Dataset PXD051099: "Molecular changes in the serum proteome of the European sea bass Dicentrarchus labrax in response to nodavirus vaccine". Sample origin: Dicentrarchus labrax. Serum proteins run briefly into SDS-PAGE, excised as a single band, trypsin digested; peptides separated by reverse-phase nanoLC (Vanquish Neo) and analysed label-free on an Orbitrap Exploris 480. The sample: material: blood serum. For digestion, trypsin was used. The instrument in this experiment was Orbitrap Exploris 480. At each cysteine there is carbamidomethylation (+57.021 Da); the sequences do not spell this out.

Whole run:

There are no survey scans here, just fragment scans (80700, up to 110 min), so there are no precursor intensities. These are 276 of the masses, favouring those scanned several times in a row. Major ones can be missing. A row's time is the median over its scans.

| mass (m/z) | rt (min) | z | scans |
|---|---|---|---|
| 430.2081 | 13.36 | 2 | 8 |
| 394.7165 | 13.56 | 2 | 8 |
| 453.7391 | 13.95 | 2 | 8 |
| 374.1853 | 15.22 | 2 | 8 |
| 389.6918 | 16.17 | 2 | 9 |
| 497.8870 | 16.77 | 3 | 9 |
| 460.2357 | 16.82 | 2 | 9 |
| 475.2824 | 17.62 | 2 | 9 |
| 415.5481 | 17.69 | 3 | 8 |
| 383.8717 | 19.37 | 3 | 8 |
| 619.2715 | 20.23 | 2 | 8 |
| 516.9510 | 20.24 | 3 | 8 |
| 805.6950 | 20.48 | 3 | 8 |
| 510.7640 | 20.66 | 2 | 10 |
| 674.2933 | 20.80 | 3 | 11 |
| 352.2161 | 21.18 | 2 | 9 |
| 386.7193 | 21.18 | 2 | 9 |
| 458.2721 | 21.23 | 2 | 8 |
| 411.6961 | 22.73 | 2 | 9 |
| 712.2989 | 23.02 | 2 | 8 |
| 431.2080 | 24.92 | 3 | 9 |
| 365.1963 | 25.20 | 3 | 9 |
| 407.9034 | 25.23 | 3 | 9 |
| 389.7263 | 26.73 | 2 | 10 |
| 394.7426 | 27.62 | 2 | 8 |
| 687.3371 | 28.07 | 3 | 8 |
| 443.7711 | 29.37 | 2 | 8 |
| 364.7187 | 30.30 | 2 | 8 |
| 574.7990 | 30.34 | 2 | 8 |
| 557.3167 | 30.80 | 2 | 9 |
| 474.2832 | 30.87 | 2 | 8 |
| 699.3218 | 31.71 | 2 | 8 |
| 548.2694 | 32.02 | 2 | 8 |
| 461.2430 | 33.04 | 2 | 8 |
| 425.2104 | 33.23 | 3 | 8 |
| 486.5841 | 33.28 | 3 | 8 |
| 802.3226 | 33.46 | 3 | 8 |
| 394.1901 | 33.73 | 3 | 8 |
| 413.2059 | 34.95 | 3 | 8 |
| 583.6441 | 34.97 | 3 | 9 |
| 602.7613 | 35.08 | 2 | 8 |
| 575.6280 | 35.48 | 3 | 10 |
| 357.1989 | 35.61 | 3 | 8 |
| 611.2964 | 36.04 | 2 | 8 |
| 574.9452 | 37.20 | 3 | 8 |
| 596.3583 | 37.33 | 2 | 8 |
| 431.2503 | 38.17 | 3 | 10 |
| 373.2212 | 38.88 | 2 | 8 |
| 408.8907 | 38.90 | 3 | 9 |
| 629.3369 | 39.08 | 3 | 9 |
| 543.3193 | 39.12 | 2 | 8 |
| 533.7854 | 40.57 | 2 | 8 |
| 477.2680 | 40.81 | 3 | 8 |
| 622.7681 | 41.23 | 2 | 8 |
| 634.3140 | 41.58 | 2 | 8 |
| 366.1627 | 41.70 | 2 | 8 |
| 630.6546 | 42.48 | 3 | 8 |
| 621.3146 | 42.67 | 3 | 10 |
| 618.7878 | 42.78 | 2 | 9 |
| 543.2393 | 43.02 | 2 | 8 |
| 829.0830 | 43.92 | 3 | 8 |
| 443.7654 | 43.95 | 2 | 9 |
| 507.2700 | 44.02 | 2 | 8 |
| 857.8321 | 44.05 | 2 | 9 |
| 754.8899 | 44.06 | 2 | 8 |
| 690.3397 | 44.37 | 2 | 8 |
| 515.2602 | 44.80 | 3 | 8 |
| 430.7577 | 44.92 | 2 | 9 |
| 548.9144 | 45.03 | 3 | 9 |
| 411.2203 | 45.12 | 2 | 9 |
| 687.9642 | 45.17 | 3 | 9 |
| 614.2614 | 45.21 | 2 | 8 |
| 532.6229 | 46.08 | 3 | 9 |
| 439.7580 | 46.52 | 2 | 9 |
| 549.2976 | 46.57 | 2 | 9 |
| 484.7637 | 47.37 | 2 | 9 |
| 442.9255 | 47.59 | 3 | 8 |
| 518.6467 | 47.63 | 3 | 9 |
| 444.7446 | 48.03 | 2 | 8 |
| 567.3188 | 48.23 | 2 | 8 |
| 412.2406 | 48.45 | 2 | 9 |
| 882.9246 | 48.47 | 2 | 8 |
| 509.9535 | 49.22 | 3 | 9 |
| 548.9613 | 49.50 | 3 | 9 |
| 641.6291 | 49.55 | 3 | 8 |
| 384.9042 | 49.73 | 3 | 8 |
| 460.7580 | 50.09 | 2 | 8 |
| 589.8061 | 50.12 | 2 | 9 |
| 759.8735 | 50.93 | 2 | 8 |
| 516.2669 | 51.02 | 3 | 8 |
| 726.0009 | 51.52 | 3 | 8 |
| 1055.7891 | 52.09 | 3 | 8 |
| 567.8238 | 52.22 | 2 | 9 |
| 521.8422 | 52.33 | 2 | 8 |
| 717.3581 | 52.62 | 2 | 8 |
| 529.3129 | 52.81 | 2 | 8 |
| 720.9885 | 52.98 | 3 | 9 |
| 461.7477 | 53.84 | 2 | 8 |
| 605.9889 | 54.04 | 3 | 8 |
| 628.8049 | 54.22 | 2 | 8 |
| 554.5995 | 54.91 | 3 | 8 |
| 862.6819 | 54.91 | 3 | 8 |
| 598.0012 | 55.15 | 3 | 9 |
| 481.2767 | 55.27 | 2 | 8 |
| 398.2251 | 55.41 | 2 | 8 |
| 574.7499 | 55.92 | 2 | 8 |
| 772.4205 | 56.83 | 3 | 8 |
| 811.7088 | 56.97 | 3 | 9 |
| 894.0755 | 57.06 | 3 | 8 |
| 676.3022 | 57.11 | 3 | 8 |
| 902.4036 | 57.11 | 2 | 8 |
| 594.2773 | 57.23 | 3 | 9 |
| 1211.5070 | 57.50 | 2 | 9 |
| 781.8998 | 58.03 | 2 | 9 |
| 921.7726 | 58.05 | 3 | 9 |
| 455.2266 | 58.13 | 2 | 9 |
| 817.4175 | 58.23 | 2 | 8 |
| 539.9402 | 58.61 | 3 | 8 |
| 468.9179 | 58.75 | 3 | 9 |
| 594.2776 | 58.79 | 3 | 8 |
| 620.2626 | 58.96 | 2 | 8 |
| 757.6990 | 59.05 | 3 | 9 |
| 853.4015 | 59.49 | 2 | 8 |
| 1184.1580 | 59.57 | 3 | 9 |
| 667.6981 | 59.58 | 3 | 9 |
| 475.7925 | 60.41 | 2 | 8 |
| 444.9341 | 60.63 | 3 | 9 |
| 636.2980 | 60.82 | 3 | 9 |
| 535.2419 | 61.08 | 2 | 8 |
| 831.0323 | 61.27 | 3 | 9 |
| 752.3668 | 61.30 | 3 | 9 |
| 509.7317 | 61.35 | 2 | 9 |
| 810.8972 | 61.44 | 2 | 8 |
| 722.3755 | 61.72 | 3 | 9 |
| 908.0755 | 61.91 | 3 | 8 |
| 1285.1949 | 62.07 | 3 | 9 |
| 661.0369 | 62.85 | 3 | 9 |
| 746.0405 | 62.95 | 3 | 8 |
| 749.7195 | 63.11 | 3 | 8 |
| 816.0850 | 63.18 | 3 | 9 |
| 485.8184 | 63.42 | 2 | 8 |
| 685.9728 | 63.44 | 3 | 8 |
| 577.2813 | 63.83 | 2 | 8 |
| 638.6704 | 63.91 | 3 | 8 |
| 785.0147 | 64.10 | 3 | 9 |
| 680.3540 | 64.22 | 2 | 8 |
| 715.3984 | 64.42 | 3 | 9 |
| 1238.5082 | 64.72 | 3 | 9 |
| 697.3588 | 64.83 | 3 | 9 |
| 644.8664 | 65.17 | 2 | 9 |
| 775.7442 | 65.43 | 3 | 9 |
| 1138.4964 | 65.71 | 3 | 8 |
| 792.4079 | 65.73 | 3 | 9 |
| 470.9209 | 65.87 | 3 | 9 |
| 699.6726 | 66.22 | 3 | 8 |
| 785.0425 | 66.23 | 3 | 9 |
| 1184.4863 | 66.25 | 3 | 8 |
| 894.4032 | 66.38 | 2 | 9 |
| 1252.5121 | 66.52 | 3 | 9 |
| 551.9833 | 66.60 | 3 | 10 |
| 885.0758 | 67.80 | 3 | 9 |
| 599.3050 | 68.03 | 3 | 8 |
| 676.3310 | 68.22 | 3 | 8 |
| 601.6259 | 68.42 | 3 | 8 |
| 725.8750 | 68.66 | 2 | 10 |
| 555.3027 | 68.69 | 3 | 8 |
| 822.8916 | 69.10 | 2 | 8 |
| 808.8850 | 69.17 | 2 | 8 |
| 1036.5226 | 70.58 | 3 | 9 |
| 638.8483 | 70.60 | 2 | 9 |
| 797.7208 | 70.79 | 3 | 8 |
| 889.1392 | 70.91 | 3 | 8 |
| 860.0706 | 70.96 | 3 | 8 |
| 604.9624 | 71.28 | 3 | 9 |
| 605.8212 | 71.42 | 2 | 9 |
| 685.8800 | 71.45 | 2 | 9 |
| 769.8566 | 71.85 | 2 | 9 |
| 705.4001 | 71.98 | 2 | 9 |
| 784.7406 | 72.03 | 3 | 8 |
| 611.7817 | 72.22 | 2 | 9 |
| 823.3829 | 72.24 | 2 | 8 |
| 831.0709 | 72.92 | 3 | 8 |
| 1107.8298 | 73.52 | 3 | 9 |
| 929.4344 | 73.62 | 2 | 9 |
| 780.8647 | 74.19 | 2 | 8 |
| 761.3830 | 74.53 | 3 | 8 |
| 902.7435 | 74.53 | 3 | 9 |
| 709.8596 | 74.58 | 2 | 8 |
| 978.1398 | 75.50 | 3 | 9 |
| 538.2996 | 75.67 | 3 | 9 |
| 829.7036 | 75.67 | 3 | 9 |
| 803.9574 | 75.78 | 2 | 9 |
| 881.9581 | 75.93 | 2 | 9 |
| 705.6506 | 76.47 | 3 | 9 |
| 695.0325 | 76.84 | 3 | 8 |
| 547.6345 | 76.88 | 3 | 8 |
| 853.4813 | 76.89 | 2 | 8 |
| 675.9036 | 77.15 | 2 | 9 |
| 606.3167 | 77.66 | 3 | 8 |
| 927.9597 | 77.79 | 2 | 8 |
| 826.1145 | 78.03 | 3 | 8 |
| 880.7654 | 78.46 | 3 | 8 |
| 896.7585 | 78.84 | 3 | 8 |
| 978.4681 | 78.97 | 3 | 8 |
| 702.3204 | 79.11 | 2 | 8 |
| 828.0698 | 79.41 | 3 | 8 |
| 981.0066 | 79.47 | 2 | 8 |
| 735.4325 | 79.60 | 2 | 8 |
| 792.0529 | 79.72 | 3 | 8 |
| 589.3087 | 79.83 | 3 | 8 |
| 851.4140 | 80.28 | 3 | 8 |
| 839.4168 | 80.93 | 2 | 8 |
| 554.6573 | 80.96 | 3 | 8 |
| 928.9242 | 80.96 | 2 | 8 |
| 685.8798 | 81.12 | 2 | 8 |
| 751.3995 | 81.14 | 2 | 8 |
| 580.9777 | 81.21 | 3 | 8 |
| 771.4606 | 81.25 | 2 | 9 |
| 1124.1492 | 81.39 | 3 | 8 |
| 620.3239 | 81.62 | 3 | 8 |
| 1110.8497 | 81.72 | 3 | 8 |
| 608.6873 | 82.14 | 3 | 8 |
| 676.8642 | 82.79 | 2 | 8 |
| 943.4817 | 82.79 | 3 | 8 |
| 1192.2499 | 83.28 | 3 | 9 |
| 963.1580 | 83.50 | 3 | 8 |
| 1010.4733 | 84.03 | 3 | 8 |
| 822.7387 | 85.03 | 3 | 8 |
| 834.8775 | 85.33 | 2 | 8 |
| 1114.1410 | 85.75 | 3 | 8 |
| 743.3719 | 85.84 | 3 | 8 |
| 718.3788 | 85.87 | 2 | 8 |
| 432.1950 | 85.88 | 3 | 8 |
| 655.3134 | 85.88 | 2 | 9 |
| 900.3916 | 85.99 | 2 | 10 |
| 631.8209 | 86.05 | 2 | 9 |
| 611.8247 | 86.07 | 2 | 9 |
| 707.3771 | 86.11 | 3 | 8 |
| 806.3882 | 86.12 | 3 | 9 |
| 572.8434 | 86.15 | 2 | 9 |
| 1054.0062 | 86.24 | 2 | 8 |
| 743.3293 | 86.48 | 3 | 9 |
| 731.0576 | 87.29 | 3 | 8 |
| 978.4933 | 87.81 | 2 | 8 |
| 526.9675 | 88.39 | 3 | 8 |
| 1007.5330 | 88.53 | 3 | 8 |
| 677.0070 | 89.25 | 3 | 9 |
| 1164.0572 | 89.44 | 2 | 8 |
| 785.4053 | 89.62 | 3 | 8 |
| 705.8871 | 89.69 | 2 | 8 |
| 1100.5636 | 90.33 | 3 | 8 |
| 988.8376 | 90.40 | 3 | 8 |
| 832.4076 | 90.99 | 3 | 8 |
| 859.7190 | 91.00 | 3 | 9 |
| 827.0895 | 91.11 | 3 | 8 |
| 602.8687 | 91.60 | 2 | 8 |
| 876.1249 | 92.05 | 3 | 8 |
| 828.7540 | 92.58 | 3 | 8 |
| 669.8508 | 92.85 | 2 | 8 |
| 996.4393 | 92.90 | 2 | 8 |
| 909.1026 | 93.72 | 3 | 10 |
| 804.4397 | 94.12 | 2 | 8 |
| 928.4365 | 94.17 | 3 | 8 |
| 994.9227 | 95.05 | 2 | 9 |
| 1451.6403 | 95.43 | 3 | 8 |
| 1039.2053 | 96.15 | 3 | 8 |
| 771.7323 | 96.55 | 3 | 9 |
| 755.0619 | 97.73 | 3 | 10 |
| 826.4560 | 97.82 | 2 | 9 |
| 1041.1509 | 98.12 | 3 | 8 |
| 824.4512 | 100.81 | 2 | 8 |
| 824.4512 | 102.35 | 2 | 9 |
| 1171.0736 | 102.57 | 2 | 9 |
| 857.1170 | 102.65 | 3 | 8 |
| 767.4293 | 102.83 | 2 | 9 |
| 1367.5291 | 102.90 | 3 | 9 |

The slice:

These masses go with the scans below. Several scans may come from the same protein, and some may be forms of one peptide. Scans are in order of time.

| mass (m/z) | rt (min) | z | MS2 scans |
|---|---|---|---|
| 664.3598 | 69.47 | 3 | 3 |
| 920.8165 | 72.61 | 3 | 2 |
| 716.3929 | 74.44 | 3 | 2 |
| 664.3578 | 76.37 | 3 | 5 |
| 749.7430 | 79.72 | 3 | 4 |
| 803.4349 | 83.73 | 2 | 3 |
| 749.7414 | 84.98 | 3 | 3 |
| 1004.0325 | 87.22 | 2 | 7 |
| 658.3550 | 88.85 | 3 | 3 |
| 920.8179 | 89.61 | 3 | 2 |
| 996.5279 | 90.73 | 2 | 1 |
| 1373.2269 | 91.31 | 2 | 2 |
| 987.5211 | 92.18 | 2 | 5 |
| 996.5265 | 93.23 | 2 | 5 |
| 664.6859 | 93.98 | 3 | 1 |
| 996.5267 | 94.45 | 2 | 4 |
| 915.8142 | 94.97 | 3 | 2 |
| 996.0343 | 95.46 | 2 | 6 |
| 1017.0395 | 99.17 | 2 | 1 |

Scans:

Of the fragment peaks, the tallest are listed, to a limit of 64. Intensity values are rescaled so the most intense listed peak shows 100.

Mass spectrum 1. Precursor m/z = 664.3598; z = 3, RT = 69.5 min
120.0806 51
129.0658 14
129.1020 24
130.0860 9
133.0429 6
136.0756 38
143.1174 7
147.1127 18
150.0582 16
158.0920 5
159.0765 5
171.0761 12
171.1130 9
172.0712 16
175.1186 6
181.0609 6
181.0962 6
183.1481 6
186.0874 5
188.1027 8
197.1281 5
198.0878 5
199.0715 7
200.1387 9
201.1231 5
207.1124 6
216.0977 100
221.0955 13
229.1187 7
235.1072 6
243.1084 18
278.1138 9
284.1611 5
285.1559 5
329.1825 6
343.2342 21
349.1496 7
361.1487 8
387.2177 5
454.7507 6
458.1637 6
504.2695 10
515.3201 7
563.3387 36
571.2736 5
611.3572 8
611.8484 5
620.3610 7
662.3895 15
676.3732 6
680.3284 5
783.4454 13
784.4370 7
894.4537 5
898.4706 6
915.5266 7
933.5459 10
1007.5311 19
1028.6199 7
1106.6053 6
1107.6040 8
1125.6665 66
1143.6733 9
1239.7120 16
Top candidate: TNIGNAYNPLTGIFTAPVK
Confidence: confident, 99%
Peak identities:
147.11: y1
343.23: y3
515.32: y5
662.39: y6
933.55: y9
1143.67: y11
216.10: b2
329.18: b3
129.10: y1-H2O
130.09: y1-NH3
915.53: y9-H2O
1028.62: y10-H2O
1125.67: y11-H2O
563.34: y11-H2O(2+)
1239.71: y12-H2O
620.36: y12-H2O(2+)
198.09: b2-H2O
199.07: b2-NH3
188.10: a2
143.12: internal IG-CO
158.09: internal NA-CO
159.08: internal TG
171.11: internal IG
172.07: internal GN
186.09: internal NA
197.13: internal PV
207.11: internal AY-CO
235.11: internal AY
243.11: internal GNA
278.11: internal YN
285.16: internal NIG
349.15: internal NAY
120.08: immonium F
136.08: immonium Y

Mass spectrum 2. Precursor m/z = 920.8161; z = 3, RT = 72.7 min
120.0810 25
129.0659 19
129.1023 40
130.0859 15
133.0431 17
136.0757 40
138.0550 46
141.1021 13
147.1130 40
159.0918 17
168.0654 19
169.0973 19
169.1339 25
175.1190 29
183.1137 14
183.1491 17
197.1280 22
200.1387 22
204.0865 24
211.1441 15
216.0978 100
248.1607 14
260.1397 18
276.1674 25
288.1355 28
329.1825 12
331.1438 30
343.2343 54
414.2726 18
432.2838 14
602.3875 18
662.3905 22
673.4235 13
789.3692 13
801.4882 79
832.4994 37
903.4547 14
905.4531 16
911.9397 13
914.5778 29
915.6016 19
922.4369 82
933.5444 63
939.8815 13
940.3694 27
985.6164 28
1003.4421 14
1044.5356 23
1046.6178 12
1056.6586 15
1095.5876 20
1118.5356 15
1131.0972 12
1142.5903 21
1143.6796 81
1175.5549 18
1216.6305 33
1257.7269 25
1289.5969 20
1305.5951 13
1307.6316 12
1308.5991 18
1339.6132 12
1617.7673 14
Top candidate: TNIGNAYNP[Oxidation]LTGIFTAPVKGLYYTR
Confidence: unlikely, 20%
Competing matches: TNIGNAYNPLTGIFTAP[Oxidation]VKGLYYTR (unlikely, 15%); something unlisted (likely, 65%)
The peaks do not settle the modification site.
Peak identities, assuming the first:
175.12: y1
276.17: y2
1095.59: y19(2+)
1131.10: y20(2+)
1216.63: y22(2+)
216.10: b2
329.18: b3
1175.55: b11
120.08: immonium F
136.08: immonium Y

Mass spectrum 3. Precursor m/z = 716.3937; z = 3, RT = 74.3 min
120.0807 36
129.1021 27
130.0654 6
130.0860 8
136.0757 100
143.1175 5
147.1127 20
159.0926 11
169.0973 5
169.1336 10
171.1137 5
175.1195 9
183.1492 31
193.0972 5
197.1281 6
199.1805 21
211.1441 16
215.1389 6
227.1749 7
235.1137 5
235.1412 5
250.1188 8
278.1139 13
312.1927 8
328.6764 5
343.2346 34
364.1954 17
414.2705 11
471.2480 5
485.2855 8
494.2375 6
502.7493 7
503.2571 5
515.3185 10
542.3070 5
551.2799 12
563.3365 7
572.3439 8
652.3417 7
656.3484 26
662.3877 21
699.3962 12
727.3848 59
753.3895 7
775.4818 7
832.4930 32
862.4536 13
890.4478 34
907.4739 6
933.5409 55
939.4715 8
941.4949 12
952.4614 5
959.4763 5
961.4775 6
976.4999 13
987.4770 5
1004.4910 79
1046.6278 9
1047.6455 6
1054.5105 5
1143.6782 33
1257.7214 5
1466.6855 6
Against scan 1, the neutral mass is about 156.10 Da heavier. The peaks in common include scan 1's y1, y3, y5, y6, y9 and y11. Shifted by that mass: that scan's b3 to 485.29 (b4 here).
Top candidate: RTNIGNAYNPLTGIFTAPVK
Confidence: confident, 99%
Peak identities:
147.11: y1
343.23: y3
414.27: y4
515.32: y5
662.39: y6
832.49: y8
933.54: y9
1046.63: y10
1143.68: y11
572.34: y11(2+)
1257.72: y12
485.29: b4
542.31: b5
656.35: b6
328.68: b6(2+)
727.38: b7
364.20: b7(2+)
890.45: b8
1004.49: b9
502.75: b9(2+)
551.28: b10(2+)
129.10: y1-H2O
130.09: y1-NH3
563.34: y11-H2O(2+)
494.24: b9-NH3(2+)
862.45: a8
976.50: a9
143.12: internal IG-CO
169.10: internal AP
169.13: internal PV-CO
171.11: internal IG
183.15: internal PL-CO
197.13: internal PV
211.14: internal PL
215.14: internal LT
250.12: internal YN-CO
278.11: internal YN
312.19: internal PLT
120.08: immonium F
136.08: immonium Y

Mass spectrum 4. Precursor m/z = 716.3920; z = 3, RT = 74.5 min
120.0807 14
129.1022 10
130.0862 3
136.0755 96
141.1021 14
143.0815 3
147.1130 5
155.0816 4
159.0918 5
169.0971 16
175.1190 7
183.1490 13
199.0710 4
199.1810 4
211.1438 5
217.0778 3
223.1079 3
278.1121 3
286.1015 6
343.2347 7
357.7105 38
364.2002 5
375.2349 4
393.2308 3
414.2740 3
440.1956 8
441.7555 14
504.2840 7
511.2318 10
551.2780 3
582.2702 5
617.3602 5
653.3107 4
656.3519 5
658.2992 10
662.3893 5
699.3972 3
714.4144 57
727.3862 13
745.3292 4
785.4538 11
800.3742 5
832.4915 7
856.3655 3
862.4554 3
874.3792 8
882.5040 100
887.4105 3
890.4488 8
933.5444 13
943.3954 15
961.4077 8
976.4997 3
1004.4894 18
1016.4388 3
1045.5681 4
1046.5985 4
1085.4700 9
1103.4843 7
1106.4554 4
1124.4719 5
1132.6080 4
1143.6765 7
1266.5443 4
The same precursor as scan 3 and at about the same time. The peaks in common include that scan's b10(2+), y1, y3, y4, y6, y8, y9 and y11.
Top candidate: RTNIGNAYNPLTGIFTAPVK
Confidence: confident, 99%
Peak identities:
147.11: y1
343.23: y3
414.27: y4
662.39: y6
832.49: y8
933.54: y9
1143.68: y11
656.35: b6
727.39: b7
364.20: b7(2+)
890.45: b8
1004.49: b9
551.28: b10(2+)
129.10: y1-H2O
130.09: y1-NH3
862.46: a8
976.50: a9
120.08: immonium F
136.08: immonium Y

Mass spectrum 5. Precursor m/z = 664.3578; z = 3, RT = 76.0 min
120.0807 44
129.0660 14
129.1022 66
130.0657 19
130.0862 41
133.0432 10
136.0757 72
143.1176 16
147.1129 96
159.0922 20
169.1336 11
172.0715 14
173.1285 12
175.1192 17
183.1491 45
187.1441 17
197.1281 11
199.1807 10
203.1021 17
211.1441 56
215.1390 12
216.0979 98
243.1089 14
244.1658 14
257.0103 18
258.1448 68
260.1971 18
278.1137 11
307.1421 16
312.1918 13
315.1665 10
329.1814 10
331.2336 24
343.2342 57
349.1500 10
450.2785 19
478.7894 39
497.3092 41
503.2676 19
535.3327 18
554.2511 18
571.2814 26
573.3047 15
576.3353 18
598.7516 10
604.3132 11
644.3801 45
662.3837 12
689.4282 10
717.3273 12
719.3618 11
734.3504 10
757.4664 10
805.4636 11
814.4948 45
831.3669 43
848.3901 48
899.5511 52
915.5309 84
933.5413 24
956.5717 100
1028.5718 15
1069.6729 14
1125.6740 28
The same precursor as scan 1, but 7 min later. Recurring here: that scan's b2, b3, y1, y3, y6 and y9.
Top candidate: TNIGNAYNPLTGIFTAPVK
Confidence: confident, 99%
Peak identities:
147.11: y1
343.23: y3
662.38: y6
933.54: y9
216.10: b2
329.18: b3
571.28: b6
734.35: b7
848.39: b8
129.10: y1-H2O
130.09: y1-NH3
497.31: y5-H2O
644.38: y6-H2O
757.47: y7-H2O
915.53: y9-H2O
1125.67: y11-H2O
717.33: b7-NH3
831.37: b8-NH3
169.13: internal PV-CO
172.07: internal GN
183.15: internal PL-CO
187.14: internal LT-CO
197.13: internal PV
211.14: internal PL
215.14: internal LT
243.11: internal GNA
278.11: internal YN
312.19: internal PLT
349.15: internal NAY
120.08: immonium F
136.08: immonium Y

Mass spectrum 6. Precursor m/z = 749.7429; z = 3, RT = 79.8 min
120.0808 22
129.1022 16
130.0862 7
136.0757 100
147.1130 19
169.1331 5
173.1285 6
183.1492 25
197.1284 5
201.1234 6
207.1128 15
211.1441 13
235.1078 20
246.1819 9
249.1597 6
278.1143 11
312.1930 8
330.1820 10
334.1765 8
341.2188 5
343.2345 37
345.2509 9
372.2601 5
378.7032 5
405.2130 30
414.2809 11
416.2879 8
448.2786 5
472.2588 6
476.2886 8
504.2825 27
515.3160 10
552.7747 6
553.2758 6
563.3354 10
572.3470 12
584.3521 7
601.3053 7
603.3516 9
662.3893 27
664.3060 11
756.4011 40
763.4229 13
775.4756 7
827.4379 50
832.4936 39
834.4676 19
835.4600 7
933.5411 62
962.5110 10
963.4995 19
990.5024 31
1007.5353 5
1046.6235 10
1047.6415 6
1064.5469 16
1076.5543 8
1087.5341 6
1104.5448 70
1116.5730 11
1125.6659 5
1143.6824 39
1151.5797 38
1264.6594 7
Relative to scan 3, this peptide measures about 100.05 Da heavier. Shared peaks include scan 3's y3, y5, y6, y8, y9, y10, y11 and y11(2+). Shifted by that mass, divided by the ion's charge: scan 3's b6 to 756.40 (b7 here), b6(2+) to 378.70 (b7(2+) here), b7 to 827.44 (b8 here), b8 to 990.50 (b9 here), b9 to 1104.54 (b10 here).
Top candidate: VRTNIGN[Deamidated]AYNPLTGIFTAPVK
Confidence: probable, 90%
Competing matches: VRTN[Deamidated]IGNAYNPLTGIFTAPVK (unlikely, 10%)
The peaks do not settle the modification site.
Peak identities, assuming the first:
147.11: y1
246.18: y2
343.23: y3
515.32: y5
662.39: y6
775.48: y7
832.49: y8
933.54: y9
1046.62: y10
1143.68: y11
572.35: y11(2+)
584.35: b5
756.40: b7
378.70: b7(2+)
827.44: b8
990.50: b9
1104.54: b10
552.77: b10(2+)
601.31: b11(2+)
129.10: y1-H2O
130.09: y1-NH3
249.16: y5-H2O(2+)
1125.67: y11-H2O
563.34: y11-H2O(2+)
120.08: b2-NH3(2+)
405.21: b8-H2O(2+)
962.51: a9
1076.55: a10
169.13: internal PV-CO
183.15: internal PL-CO
197.13: internal PV
207.11: internal AY-CO
211.14: internal PL
235.11: internal AY
278.11: internal YN
312.19: internal PLT
136.08: immonium Y
553.28: b10(2+) iso1

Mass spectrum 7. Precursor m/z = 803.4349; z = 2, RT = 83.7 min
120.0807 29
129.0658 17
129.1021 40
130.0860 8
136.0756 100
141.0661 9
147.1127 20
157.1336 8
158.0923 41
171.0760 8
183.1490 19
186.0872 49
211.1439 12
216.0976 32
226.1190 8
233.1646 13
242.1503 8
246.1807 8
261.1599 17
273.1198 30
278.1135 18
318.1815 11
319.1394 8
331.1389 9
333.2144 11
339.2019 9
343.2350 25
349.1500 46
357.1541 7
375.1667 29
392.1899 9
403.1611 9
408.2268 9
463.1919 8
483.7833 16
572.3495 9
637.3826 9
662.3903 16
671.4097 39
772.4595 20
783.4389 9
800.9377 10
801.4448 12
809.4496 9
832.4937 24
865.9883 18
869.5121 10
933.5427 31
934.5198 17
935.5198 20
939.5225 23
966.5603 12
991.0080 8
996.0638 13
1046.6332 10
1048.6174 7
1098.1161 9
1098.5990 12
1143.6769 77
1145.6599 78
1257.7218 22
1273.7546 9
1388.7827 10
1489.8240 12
Relative to scan 5, this peptide measures about 385.20 Da lighter. Recurring here: scan 5's y1, y3, y6 and y9. Moved by the same mass: scan 5's b6 to 186.09 (b2 here), b7 to 349.15 (b3 here), b8 to 463.19 (b4 here).
Top candidate: NAYNPLTGIFTAPVK
Confidence: confident, 99%
Peak identities:
147.11: y1
246.18: y2
343.24: y3
662.39: y6
832.49: y8
933.54: y9
1046.63: y10
1143.68: y11
572.35: y11(2+)
1257.72: y12
186.09: b2
349.15: b3
463.19: b4
129.10: y1-H2O
130.09: y1-NH3
331.14: b3-H2O
158.09: a2
183.15: internal PL-CO
211.14: internal PL
233.16: internal IF-CO
261.16: internal IF
278.11: internal YN
318.18: internal GIF
375.17: internal YNP
120.08: immonium F
136.08: immonium Y

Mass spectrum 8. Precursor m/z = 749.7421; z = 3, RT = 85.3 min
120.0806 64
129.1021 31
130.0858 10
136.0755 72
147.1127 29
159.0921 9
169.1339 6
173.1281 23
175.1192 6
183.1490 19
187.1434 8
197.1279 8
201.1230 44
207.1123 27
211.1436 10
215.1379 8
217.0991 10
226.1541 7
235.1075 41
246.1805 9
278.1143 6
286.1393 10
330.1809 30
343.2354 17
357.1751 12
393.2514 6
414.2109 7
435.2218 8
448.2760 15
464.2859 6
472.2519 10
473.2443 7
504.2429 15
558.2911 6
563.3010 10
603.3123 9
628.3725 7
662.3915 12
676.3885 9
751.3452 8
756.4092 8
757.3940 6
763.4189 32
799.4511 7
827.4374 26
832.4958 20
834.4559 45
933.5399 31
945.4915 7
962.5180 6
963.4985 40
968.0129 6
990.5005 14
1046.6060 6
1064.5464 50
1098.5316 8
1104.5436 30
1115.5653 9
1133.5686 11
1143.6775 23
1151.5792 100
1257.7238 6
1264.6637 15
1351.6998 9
Same precursor as scan 6, but 5 min later. A modification may sit on another residue here, which would move the fragments between the two sites. The peaks in common include that scan's b10, y1, y2, y3, y6, y8, y9 and y11.
Top candidate: VRTN[Deamidated]IGNAYNPLTGIFTAPVK
Confidence: likely, 80%
Competing matches: VRTNIGN[Deamidated]AYNPLTGIFTAPVK (unlikely, 5%)
The peaks do not settle the modification site.
Peak identities, assuming the first:
147.11: y1
246.18: y2
343.24: y3
662.39: y6
832.50: y8
933.54: y9
1143.68: y11
1257.72: y12
472.25: b4
756.41: b7
827.44: b8
990.50: b9
1104.54: b10
129.10: y1-H2O
130.09: y1-NH3
120.08: b2-NH3(2+)
286.14: internal N[Deamidated]IG
136.08: immonium Y

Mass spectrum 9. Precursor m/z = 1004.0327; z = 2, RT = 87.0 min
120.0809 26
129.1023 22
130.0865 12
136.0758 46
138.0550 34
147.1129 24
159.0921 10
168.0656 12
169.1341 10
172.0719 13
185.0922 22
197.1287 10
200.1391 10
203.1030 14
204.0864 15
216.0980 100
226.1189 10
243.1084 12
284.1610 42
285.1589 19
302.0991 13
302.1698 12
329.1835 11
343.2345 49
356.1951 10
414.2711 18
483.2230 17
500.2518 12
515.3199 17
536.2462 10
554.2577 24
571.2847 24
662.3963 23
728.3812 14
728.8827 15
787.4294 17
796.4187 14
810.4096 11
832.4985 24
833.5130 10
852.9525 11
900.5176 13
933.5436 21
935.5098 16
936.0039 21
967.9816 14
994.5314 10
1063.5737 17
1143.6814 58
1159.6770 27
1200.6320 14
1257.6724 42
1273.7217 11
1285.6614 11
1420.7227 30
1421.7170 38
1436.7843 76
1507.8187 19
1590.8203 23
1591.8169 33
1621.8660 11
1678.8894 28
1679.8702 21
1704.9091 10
Against scan 1, the neutral mass is about 15.99 Da heavier. Recurring here: that scan's b2, b3, y1, y3, y5, y6 and y9. Moved by the same mass: that scan's y11 to 1159.68.
Top candidate: TNIGNAYNP[Oxidation]LTGIFTAPVK
Confidence: likely, 65%
Competing matches: something unlisted (unlikely, 35%)
Peak identities:
147.11: y1
343.23: y3
414.27: y4
515.32: y5
662.40: y6
832.50: y8
933.54: y9
1159.68: y11
1273.72: y12
1436.78: y13
1507.82: y14
1621.87: y15
1678.89: y16
216.10: b2
329.18: b3
500.25: b5
571.28: b6
129.10: y1-H2O
130.09: y1-NH3
483.22: b5-NH3
554.26: b6-NH3
169.13: internal PV-CO
172.07: internal GN
197.13: internal PV
243.11: internal GNA
285.16: internal NIG
356.20: internal IGNA
120.08: immonium F
136.08: immonium Y

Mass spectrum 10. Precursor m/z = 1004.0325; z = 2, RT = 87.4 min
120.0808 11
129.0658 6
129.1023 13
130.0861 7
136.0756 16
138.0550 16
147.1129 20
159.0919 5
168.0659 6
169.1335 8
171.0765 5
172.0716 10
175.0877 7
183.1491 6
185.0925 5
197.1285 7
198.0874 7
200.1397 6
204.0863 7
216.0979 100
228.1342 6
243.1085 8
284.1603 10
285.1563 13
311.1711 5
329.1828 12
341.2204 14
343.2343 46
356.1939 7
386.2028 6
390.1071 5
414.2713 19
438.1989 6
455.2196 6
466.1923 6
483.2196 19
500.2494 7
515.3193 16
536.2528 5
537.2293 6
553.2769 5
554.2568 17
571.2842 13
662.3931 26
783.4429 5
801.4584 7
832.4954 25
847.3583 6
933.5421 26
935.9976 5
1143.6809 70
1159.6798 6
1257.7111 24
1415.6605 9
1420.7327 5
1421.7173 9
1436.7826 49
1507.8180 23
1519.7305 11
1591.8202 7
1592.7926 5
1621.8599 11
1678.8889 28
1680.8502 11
Top candidate: no reliable match

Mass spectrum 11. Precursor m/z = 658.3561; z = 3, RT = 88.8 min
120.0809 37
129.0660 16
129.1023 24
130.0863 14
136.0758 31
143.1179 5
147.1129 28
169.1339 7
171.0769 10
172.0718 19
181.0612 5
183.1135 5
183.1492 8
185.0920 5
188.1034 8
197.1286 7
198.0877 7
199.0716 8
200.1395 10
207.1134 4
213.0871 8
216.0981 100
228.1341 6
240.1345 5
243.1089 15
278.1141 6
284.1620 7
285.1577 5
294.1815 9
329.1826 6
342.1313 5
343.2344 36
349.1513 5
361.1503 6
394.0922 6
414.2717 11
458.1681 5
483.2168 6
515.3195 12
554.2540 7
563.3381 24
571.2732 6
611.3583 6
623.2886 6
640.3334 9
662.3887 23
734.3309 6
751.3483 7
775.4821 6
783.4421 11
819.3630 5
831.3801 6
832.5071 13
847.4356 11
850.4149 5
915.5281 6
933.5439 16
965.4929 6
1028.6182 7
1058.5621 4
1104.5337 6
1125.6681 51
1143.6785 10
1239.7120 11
Top candidate: no reliable match

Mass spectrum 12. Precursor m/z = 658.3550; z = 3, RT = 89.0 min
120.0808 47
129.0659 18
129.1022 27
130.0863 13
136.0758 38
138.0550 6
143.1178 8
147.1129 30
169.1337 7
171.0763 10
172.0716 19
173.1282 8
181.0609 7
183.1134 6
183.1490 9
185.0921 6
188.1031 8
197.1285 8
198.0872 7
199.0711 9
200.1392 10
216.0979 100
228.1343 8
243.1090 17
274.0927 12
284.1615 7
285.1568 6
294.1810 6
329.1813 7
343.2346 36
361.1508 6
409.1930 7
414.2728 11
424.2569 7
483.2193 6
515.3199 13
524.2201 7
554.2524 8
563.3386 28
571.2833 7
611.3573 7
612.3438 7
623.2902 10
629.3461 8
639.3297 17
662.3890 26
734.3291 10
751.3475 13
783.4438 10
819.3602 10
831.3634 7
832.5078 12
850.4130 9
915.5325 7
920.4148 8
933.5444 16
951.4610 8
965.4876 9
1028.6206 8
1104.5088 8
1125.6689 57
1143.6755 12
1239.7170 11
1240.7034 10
Top candidate: unassigned

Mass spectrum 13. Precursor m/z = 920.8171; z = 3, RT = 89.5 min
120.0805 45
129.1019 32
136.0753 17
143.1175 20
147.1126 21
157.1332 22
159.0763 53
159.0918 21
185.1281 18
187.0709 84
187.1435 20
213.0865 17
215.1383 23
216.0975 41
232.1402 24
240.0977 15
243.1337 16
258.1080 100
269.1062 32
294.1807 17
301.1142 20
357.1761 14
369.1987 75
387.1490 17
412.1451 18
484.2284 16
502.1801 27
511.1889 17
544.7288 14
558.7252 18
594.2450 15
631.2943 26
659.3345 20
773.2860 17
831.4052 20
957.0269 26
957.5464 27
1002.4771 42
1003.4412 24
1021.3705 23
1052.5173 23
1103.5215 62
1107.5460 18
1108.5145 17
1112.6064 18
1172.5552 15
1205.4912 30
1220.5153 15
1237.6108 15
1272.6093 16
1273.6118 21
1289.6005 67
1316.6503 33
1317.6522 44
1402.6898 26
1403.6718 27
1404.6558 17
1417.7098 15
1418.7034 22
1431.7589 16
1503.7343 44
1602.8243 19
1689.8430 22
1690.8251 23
Top candidate: TNIGNAYNPLTGIFTAP[Oxidation]VKGLYYTR
Confidence: unlikely, 35%
Competing matches: something unlisted (likely, 65%)
Peak identities:
1112.61: y9
1431.76: y12
957.03: y17(2+)
216.10: b2
120.08: immonium F
136.08: immonium Y

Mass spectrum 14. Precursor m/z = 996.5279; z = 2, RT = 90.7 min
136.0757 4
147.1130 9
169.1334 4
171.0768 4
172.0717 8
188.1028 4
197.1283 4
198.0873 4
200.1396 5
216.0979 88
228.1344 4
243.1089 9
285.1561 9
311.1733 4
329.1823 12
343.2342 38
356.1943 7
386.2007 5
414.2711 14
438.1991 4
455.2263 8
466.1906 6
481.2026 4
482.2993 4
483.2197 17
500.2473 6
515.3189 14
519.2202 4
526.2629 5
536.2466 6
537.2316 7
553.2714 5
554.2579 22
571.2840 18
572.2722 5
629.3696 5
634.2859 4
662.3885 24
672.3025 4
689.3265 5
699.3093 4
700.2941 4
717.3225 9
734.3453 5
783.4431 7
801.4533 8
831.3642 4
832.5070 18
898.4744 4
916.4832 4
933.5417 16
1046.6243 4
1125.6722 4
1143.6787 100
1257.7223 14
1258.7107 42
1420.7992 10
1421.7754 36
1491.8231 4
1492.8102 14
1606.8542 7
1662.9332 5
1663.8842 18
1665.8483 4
Relative to scan 1, this peptide measures about 0.98 Da heavier. The peaks in common include scan 1's b2, b3, y1, y3, y5, y6, y9 and y11.
Top candidate: TNIGNAYN[Deamidated]PLTGIFTAPVK
Confidence: confident, 98%
Peak identities:
147.11: y1
343.23: y3
414.27: y4
515.32: y5
662.39: y6
933.54: y9
1046.62: y10
1143.68: y11
1258.71: y12
1421.78: y13
1492.81: y14
1606.85: y15
1663.88: y16
216.10: b2
329.18: b3
386.20: b4
500.25: b5
571.28: b6
734.35: b7
1125.67: y11-H2O
198.09: b2-H2O
311.17: b3-H2O
483.22: b5-NH3
553.27: b6-H2O
554.26: b6-NH3
717.32: b7-NH3
831.36: b8-H2O
188.10: a2
169.13: internal PV-CO
172.07: internal GN
197.13: internal PV
200.14: internal NI-CO
228.13: internal NI
243.11: internal GNA
285.16: internal NIG
356.19: internal IGNA
482.30: internal PLTGI
629.37: internal PLTGIF
136.08: immonium Y

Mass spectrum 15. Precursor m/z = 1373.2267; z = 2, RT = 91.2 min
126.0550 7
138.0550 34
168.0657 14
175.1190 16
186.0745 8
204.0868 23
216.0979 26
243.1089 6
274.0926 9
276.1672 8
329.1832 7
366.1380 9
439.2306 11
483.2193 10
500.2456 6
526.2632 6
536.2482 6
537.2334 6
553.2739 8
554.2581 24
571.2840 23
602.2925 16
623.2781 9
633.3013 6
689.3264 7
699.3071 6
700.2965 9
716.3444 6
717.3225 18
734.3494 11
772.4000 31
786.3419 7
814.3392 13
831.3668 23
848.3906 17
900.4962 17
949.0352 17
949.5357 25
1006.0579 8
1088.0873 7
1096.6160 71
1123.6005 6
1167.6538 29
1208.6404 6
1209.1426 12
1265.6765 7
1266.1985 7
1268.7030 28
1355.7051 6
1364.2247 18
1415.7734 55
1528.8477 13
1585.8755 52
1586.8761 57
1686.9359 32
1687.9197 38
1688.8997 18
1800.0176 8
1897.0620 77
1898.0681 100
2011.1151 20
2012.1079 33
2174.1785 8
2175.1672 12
Top candidate: TNIGNAYNPLTGIFTAPVKGLYYTR selected as M+1
Confidence: confident, 99%
Peak identities:
175.12: y1
276.17: y2
439.23: y3
602.29: y4
772.40: y6
900.50: y7
1096.62: y9
1167.65: y10
1268.70: y11
1415.77: y12
1528.85: y13
1585.88: y14
1686.94: y15
1800.02: y16
1897.06: y17
949.04: y17(2+)
2011.12: y18
1006.06: y18(2+)
2174.18: y19
1208.64: y22(2+)
216.10: b2
329.18: b3
500.25: b5
571.28: b6
734.35: b7
848.39: b8
483.22: b5-NH3
553.27: b6-H2O
554.26: b6-NH3
716.34: b7-H2O
717.32: b7-NH3
831.37: b8-NH3
1364.22: precursor-NH3(2+)
243.11: internal GNA
949.54: y17(2+) iso1
1209.14: y22(2+) iso1
1586.88: y14 iso1
1898.07: y17 iso1
2012.11: y18 iso1
2175.17: y19 iso1

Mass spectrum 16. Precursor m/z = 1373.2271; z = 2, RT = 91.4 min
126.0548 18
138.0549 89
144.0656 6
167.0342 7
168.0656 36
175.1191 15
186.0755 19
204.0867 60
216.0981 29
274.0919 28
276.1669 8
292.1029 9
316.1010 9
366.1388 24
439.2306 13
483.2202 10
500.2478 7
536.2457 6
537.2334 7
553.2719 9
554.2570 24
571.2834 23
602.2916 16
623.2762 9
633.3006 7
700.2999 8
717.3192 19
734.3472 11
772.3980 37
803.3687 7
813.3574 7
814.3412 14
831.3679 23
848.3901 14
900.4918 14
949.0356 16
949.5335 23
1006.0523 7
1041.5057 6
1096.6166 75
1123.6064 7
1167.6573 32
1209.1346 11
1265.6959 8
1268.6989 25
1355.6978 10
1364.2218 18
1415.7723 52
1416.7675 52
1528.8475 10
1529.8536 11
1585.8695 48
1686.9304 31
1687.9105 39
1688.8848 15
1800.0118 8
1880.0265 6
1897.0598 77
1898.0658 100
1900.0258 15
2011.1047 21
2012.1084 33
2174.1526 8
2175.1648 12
Top candidate: TNIGNAYNPLTGIFTAPVKGLYYTR selected as M+1
Confidence: confident, 99%
Peak identities:
175.12: y1
276.17: y2
439.23: y3
602.29: y4
772.40: y6
900.49: y7
1096.62: y9
1167.66: y10
1268.70: y11
1415.77: y12
1528.85: y13
1585.87: y14
1686.93: y15
1800.01: y16
1897.06: y17
949.04: y17(2+)
2011.10: y18
1006.05: y18(2+)
2174.15: y19
216.10: b2
500.25: b5
571.28: b6
734.35: b7
848.39: b8
1880.03: y17-NH3
483.22: b5-NH3
553.27: b6-H2O
554.26: b6-NH3
717.32: b7-NH3
831.37: b8-NH3
1041.51: b10-NH3
1364.22: precursor-NH3(2+)
949.53: y17(2+) iso1
1416.77: y12 iso1
1529.85: y13 iso1
1898.07: y17 iso1
2012.11: y18 iso1
2175.16: y19 iso1

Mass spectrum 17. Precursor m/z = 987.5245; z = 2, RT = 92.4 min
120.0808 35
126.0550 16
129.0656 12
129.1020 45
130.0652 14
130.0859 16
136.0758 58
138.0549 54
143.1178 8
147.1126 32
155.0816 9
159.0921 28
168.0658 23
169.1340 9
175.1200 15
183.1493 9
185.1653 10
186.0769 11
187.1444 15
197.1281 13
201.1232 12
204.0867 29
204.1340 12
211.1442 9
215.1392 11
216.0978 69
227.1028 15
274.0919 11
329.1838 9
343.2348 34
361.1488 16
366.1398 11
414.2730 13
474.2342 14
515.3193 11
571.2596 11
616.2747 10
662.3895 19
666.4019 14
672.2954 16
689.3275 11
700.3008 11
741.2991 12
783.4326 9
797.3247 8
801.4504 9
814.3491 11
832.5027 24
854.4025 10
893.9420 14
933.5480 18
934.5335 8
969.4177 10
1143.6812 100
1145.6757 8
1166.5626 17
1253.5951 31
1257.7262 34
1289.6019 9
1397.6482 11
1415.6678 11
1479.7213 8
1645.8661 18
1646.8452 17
Against scan 5, the neutral mass is about 17.02 Da lighter. Shared peaks include scan 5's b2, b3, y1, y3, y6 and y9.
Top candidate: TNIGN[Ammonia-loss]AYNPLTGIFTAPVK
Confidence: likely, 70%
Competing matches: something unlisted (unlikely, 30%)
Peak identities:
147.11: y1
343.23: y3
414.27: y4
515.32: y5
662.39: y6
832.50: y8
933.55: y9
1143.68: y11
1257.73: y12
1645.87: y16
216.10: b2
329.18: b3
129.10: y1-H2O
130.09: y1-NH3
700.30: b7-NH3
814.35: b8-NH3
169.13: internal PV-CO
183.15: internal PL-CO
187.14: internal LT-CO
197.13: internal PV
211.14: internal PL
215.14: internal LT
120.08: immonium F
136.08: immonium Y

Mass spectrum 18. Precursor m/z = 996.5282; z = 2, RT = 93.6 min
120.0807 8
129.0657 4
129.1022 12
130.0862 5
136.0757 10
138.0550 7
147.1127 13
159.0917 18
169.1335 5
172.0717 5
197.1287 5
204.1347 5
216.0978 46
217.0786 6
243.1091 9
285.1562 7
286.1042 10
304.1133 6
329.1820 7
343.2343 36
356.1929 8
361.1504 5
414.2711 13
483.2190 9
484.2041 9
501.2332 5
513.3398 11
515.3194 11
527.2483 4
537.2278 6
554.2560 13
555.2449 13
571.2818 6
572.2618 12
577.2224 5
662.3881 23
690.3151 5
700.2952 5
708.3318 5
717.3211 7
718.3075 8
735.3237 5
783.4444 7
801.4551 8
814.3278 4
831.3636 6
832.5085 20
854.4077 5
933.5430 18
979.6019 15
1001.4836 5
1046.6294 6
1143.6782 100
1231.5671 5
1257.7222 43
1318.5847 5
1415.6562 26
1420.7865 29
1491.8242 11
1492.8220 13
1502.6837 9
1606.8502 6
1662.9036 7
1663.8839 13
Same precursor as scan 14, but 3 min later. A modification may sit on another residue here, which would move the fragments between the two sites. The peaks in common include scan 14's y4, y5, y6, y9, y10, y11, y15 and y16.
Top candidate: TNIGN[Deamidated]AYNPLTGIFTAPVK
Confidence: confident, 98%
Peak identities:
147.11: y1
343.23: y3
414.27: y4
515.32: y5
662.39: y6
933.54: y9
1046.63: y10
1143.68: y11
1257.72: y12
1420.79: y13
1491.82: y14
1606.85: y15
1663.88: y16
216.10: b2
329.18: b3
501.23: b5
129.10: y1-H2O
130.09: y1-NH3
483.22: b5-H2O
484.20: b5-NH3
554.26: b6-H2O
555.24: b6-NH3
717.32: b7-H2O
718.31: b7-NH3
831.36: b8-H2O
169.13: internal PV-CO
197.13: internal PV
285.16: internal NIG
120.08: immonium F
136.08: immonium Y
1492.82: y14 iso1

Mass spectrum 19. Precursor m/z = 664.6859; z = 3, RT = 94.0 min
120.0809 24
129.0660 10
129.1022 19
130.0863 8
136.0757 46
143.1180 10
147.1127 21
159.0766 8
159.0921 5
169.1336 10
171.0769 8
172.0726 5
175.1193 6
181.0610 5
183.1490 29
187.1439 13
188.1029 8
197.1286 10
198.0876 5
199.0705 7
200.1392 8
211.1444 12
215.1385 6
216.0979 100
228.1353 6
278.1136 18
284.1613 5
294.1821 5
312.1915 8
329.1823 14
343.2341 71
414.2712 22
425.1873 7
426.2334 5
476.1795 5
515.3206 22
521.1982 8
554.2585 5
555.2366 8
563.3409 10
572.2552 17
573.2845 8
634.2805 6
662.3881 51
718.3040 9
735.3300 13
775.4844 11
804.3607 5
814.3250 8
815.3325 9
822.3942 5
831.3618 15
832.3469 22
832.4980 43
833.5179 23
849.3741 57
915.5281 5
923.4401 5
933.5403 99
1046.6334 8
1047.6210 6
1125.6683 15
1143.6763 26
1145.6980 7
Same neutral mass as scan 14, in a different charge state, but 3 min later. A modification may sit on another residue here, which would move the fragments between the two sites. Recurring here: scan 14's y1, y3, y4, y5, y6, y9, y10 and y11.
Top candidate: TNIGN[Deamidated]AYNPLTGIFTAPVK
Confidence: probable, 90%
Peak identities:
147.11: y1
343.23: y3
414.27: y4
515.32: y5
662.39: y6
832.50: y8
933.54: y9
1046.63: y10
1143.68: y11
216.10: b2
329.18: b3
735.33: b7
849.37: b8
129.10: y1-H2O
130.09: y1-NH3
915.53: y9-H2O
1125.67: y11-H2O
563.34: y11-H2O(2+)
198.09: b2-H2O
199.07: b2-NH3
554.26: b6-H2O
555.24: b6-NH3
718.30: b7-NH3
831.36: b8-H2O
832.35: b8-NH3
188.10: a2
159.08: internal TG
169.13: internal PV-CO
183.15: internal PL-CO
187.14: internal LT-CO
197.13: internal PV
200.14: internal NI-CO
211.14: internal PL
215.14: internal LT
228.14: internal NI
278.11: internal YN
294.18: internal PLT-H2O
312.19: internal PLT
426.23: internal NPLT
120.08: immonium F
136.08: immonium Y

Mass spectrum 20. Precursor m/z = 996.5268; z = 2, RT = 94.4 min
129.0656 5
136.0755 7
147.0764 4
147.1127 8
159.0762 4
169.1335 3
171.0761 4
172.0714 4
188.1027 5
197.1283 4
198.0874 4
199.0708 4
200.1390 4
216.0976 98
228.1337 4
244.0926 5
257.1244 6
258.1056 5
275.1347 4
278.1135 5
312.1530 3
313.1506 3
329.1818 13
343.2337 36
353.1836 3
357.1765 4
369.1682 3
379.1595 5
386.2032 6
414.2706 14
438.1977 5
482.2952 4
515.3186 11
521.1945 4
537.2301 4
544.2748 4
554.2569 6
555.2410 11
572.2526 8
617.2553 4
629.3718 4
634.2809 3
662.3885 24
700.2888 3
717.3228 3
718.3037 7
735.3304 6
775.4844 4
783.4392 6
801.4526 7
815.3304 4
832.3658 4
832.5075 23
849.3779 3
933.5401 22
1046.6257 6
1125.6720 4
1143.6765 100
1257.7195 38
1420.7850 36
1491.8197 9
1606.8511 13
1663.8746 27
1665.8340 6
Same precursor as scan 14, but 4 min later. A modification may sit on another residue here, which would move the fragments between the two sites. The peaks in common include scan 14's y4, y5, y6, y9, y10, y11, y15 and y16.
Top candidate: TNIGN[Deamidated]AYNPLTGIFTAPVK
Confidence: confident, 99%
Peak identities:
147.11: y1
343.23: y3
414.27: y4
515.32: y5
662.39: y6
933.54: y9
1046.63: y10
1143.68: y11
1257.72: y12
1420.79: y13
1491.82: y14
1606.85: y15
1663.87: y16
216.10: b2
329.18: b3
386.20: b4
735.33: b7
849.38: b8
1125.67: y11-H2O
198.09: b2-H2O
199.07: b2-NH3
312.15: b3-NH3
554.26: b6-H2O
555.24: b6-NH3
717.32: b7-H2O
718.30: b7-NH3
188.10: a2
159.08: internal TG
169.13: internal PV-CO
197.13: internal PV
200.14: internal NI-CO
228.13: internal NI
244.09: internal GN[Deamidated]A
278.11: internal YN
357.18: internal IGN[Deamidated]A
482.30: internal PLTGI
136.08: immonium Y

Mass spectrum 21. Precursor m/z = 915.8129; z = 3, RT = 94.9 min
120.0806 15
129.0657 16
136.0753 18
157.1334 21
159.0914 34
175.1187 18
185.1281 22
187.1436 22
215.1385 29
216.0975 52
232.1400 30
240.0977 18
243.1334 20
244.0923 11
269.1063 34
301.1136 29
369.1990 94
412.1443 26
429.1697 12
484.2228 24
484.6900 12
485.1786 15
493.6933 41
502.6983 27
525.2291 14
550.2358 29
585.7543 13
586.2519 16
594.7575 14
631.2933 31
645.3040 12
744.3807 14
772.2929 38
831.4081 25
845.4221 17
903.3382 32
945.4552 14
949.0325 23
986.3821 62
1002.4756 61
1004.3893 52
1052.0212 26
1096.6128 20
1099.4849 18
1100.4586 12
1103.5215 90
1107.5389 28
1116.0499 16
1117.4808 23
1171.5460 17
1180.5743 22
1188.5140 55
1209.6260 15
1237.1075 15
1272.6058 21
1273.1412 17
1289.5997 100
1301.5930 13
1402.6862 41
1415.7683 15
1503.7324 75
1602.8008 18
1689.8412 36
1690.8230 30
Top candidate: TNIGN[Deamidated]AYNPLTGIFTAPVKGLYYTR
Confidence: unlikely, 35%
Competing matches: TNIGNAYN[Deamidated]PLTGIFTAPVKGLYYTR (unlikely, 20%); something unlisted (possible, 45%)
The peaks do not settle the modification site.
Peak identities, assuming the first:
175.12: y1
1096.61: y9
1415.77: y12
949.03: y17(2+)
216.10: b2
120.08: immonium F
136.08: immonium Y

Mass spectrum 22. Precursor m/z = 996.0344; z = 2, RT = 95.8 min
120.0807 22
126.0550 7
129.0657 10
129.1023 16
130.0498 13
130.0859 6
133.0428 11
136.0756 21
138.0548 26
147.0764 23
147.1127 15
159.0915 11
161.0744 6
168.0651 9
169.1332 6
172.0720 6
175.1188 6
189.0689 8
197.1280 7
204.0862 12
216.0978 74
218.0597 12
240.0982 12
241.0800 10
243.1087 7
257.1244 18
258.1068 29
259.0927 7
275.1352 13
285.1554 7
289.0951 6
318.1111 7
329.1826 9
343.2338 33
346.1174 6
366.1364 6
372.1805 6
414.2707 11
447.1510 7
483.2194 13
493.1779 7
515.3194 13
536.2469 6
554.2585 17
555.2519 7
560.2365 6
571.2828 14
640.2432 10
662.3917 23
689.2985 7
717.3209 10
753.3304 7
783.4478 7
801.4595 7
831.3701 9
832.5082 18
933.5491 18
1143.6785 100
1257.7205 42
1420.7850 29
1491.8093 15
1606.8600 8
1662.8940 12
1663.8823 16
The same neutral mass as scan 5, at another charge, but 20 min later. Shared peaks include that scan's b2, b3, b6, y1, y3, y6 and y9.
Top candidate: TNIGNAYNPLTGIFTAPVK
Confidence: confident, 99%
Peak identities:
147.11: y1
343.23: y3
414.27: y4
515.32: y5
662.39: y6
933.55: y9
1143.68: y11
1257.72: y12
1420.79: y13
1491.81: y14
1662.89: y16
216.10: b2
329.18: b3
571.28: b6
129.10: y1-H2O
130.09: y1-NH3
483.22: b5-NH3
554.26: b6-NH3
717.32: b7-NH3
831.37: b8-NH3
169.13: internal PV-CO
172.07: internal GN
197.13: internal PV
243.11: internal GNA
285.16: internal NIG
120.08: immonium F
136.08: immonium Y

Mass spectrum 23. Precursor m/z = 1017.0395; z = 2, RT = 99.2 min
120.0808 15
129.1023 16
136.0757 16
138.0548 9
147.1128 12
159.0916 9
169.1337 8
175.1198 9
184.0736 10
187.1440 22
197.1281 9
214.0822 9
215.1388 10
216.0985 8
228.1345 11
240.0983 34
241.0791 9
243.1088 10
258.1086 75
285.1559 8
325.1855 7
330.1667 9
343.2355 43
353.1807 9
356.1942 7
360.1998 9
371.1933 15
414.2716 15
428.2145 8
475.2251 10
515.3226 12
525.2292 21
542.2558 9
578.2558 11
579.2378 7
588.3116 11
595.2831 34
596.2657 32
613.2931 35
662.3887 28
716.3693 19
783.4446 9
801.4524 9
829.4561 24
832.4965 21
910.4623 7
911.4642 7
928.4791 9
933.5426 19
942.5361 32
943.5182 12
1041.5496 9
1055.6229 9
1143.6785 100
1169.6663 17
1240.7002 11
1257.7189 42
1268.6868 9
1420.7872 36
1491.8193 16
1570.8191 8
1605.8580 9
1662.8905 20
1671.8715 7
Top candidate: none found

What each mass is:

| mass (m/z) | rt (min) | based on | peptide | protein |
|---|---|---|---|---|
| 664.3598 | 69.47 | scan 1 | TNIGNAYNPLTGIFTAPVK | C1q domain-containing protein (A0A8C4E9R9) |
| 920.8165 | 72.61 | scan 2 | TNIGNAYNP[Oxidation]LTGIFTAPVKGLYYTR (only a guess) | C1q domain-containing protein (A0A8C4E9R9), if the peptide is right |
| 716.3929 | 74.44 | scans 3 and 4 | RTNIGNAYNPLTGIFTAPVK | C1q domain-containing protein (A0A8C4E9R9) |
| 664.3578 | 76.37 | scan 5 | TNIGNAYNPLTGIFTAPVK | C1q domain-containing protein (A0A8C4E9R9) |
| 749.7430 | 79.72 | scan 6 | VRTNIGN[Deamidated]AYNPLTGIFTAPVK (site uncertain) | C1q domain-containing protein (A0A8C4E9R9) |
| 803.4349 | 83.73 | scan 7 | NAYNPLTGIFTAPVK | C1q domain-containing protein (A0A8C4E9R9) |
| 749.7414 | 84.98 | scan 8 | VRTN[Deamidated]IGNAYNPLTGIFTAPVK (site uncertain) | C1q domain-containing protein (A0A8C4E9R9) |
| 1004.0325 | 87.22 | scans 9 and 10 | TNIGNAYNP[Oxidation]LTGIFTAPVK (uncertain) | C1q domain-containing protein (A0A8C4E9R9), if the peptide is right |
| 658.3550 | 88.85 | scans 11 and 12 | not assigned | - |
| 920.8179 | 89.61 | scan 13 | TNIGNAYNPLTGIFTAP[Oxidation]VKGLYYTR (only a guess) | C1q domain-containing protein (A0A8C4E9R9), if the peptide is right |
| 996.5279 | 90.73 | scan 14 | TNIGNAYN[Deamidated]PLTGIFTAPVK | C1q domain-containing protein (A0A8C4E9R9) |
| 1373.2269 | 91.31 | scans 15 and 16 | TNIGNAYNPLTGIFTAPVKGLYYTR selected as M+1 | C1q domain-containing protein (A0A8C4E9R9) |
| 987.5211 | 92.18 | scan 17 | TNIGN[Ammonia-loss]AYNPLTGIFTAPVK (uncertain) | C1q domain-containing protein (A0A8C4E9R9), if the peptide is right |
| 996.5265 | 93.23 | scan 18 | TNIGN[Deamidated]AYNPLTGIFTAPVK | C1q domain-containing protein (A0A8C4E9R9) |
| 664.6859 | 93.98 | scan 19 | TNIGN[Deamidated]AYNPLTGIFTAPVK | C1q domain-containing protein (A0A8C4E9R9) |
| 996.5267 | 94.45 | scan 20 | TNIGN[Deamidated]AYNPLTGIFTAPVK | C1q domain-containing protein (A0A8C4E9R9) |
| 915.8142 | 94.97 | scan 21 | TNIGN[Deamidated]AYNPLTGIFTAPVKGLYYTR (only a guess) | C1q domain-containing protein (A0A8C4E9R9), if the peptide is right |
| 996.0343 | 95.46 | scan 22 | TNIGNAYNPLTGIFTAPVK | C1q domain-containing protein (A0A8C4E9R9) |
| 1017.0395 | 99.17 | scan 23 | not assigned | - |

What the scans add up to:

- Scans 1, 3, 4, 5, 6, 7, 8, 14, 15, 16, 18, 19, 20 and 22: 5 peptides of C1q domain-containing protein (LOC127368403, A0A8C4E9R9). These scans cover residues 81-107 of its 182 residues. Scans 2, 9, 13, 17 and 21 may belong here too.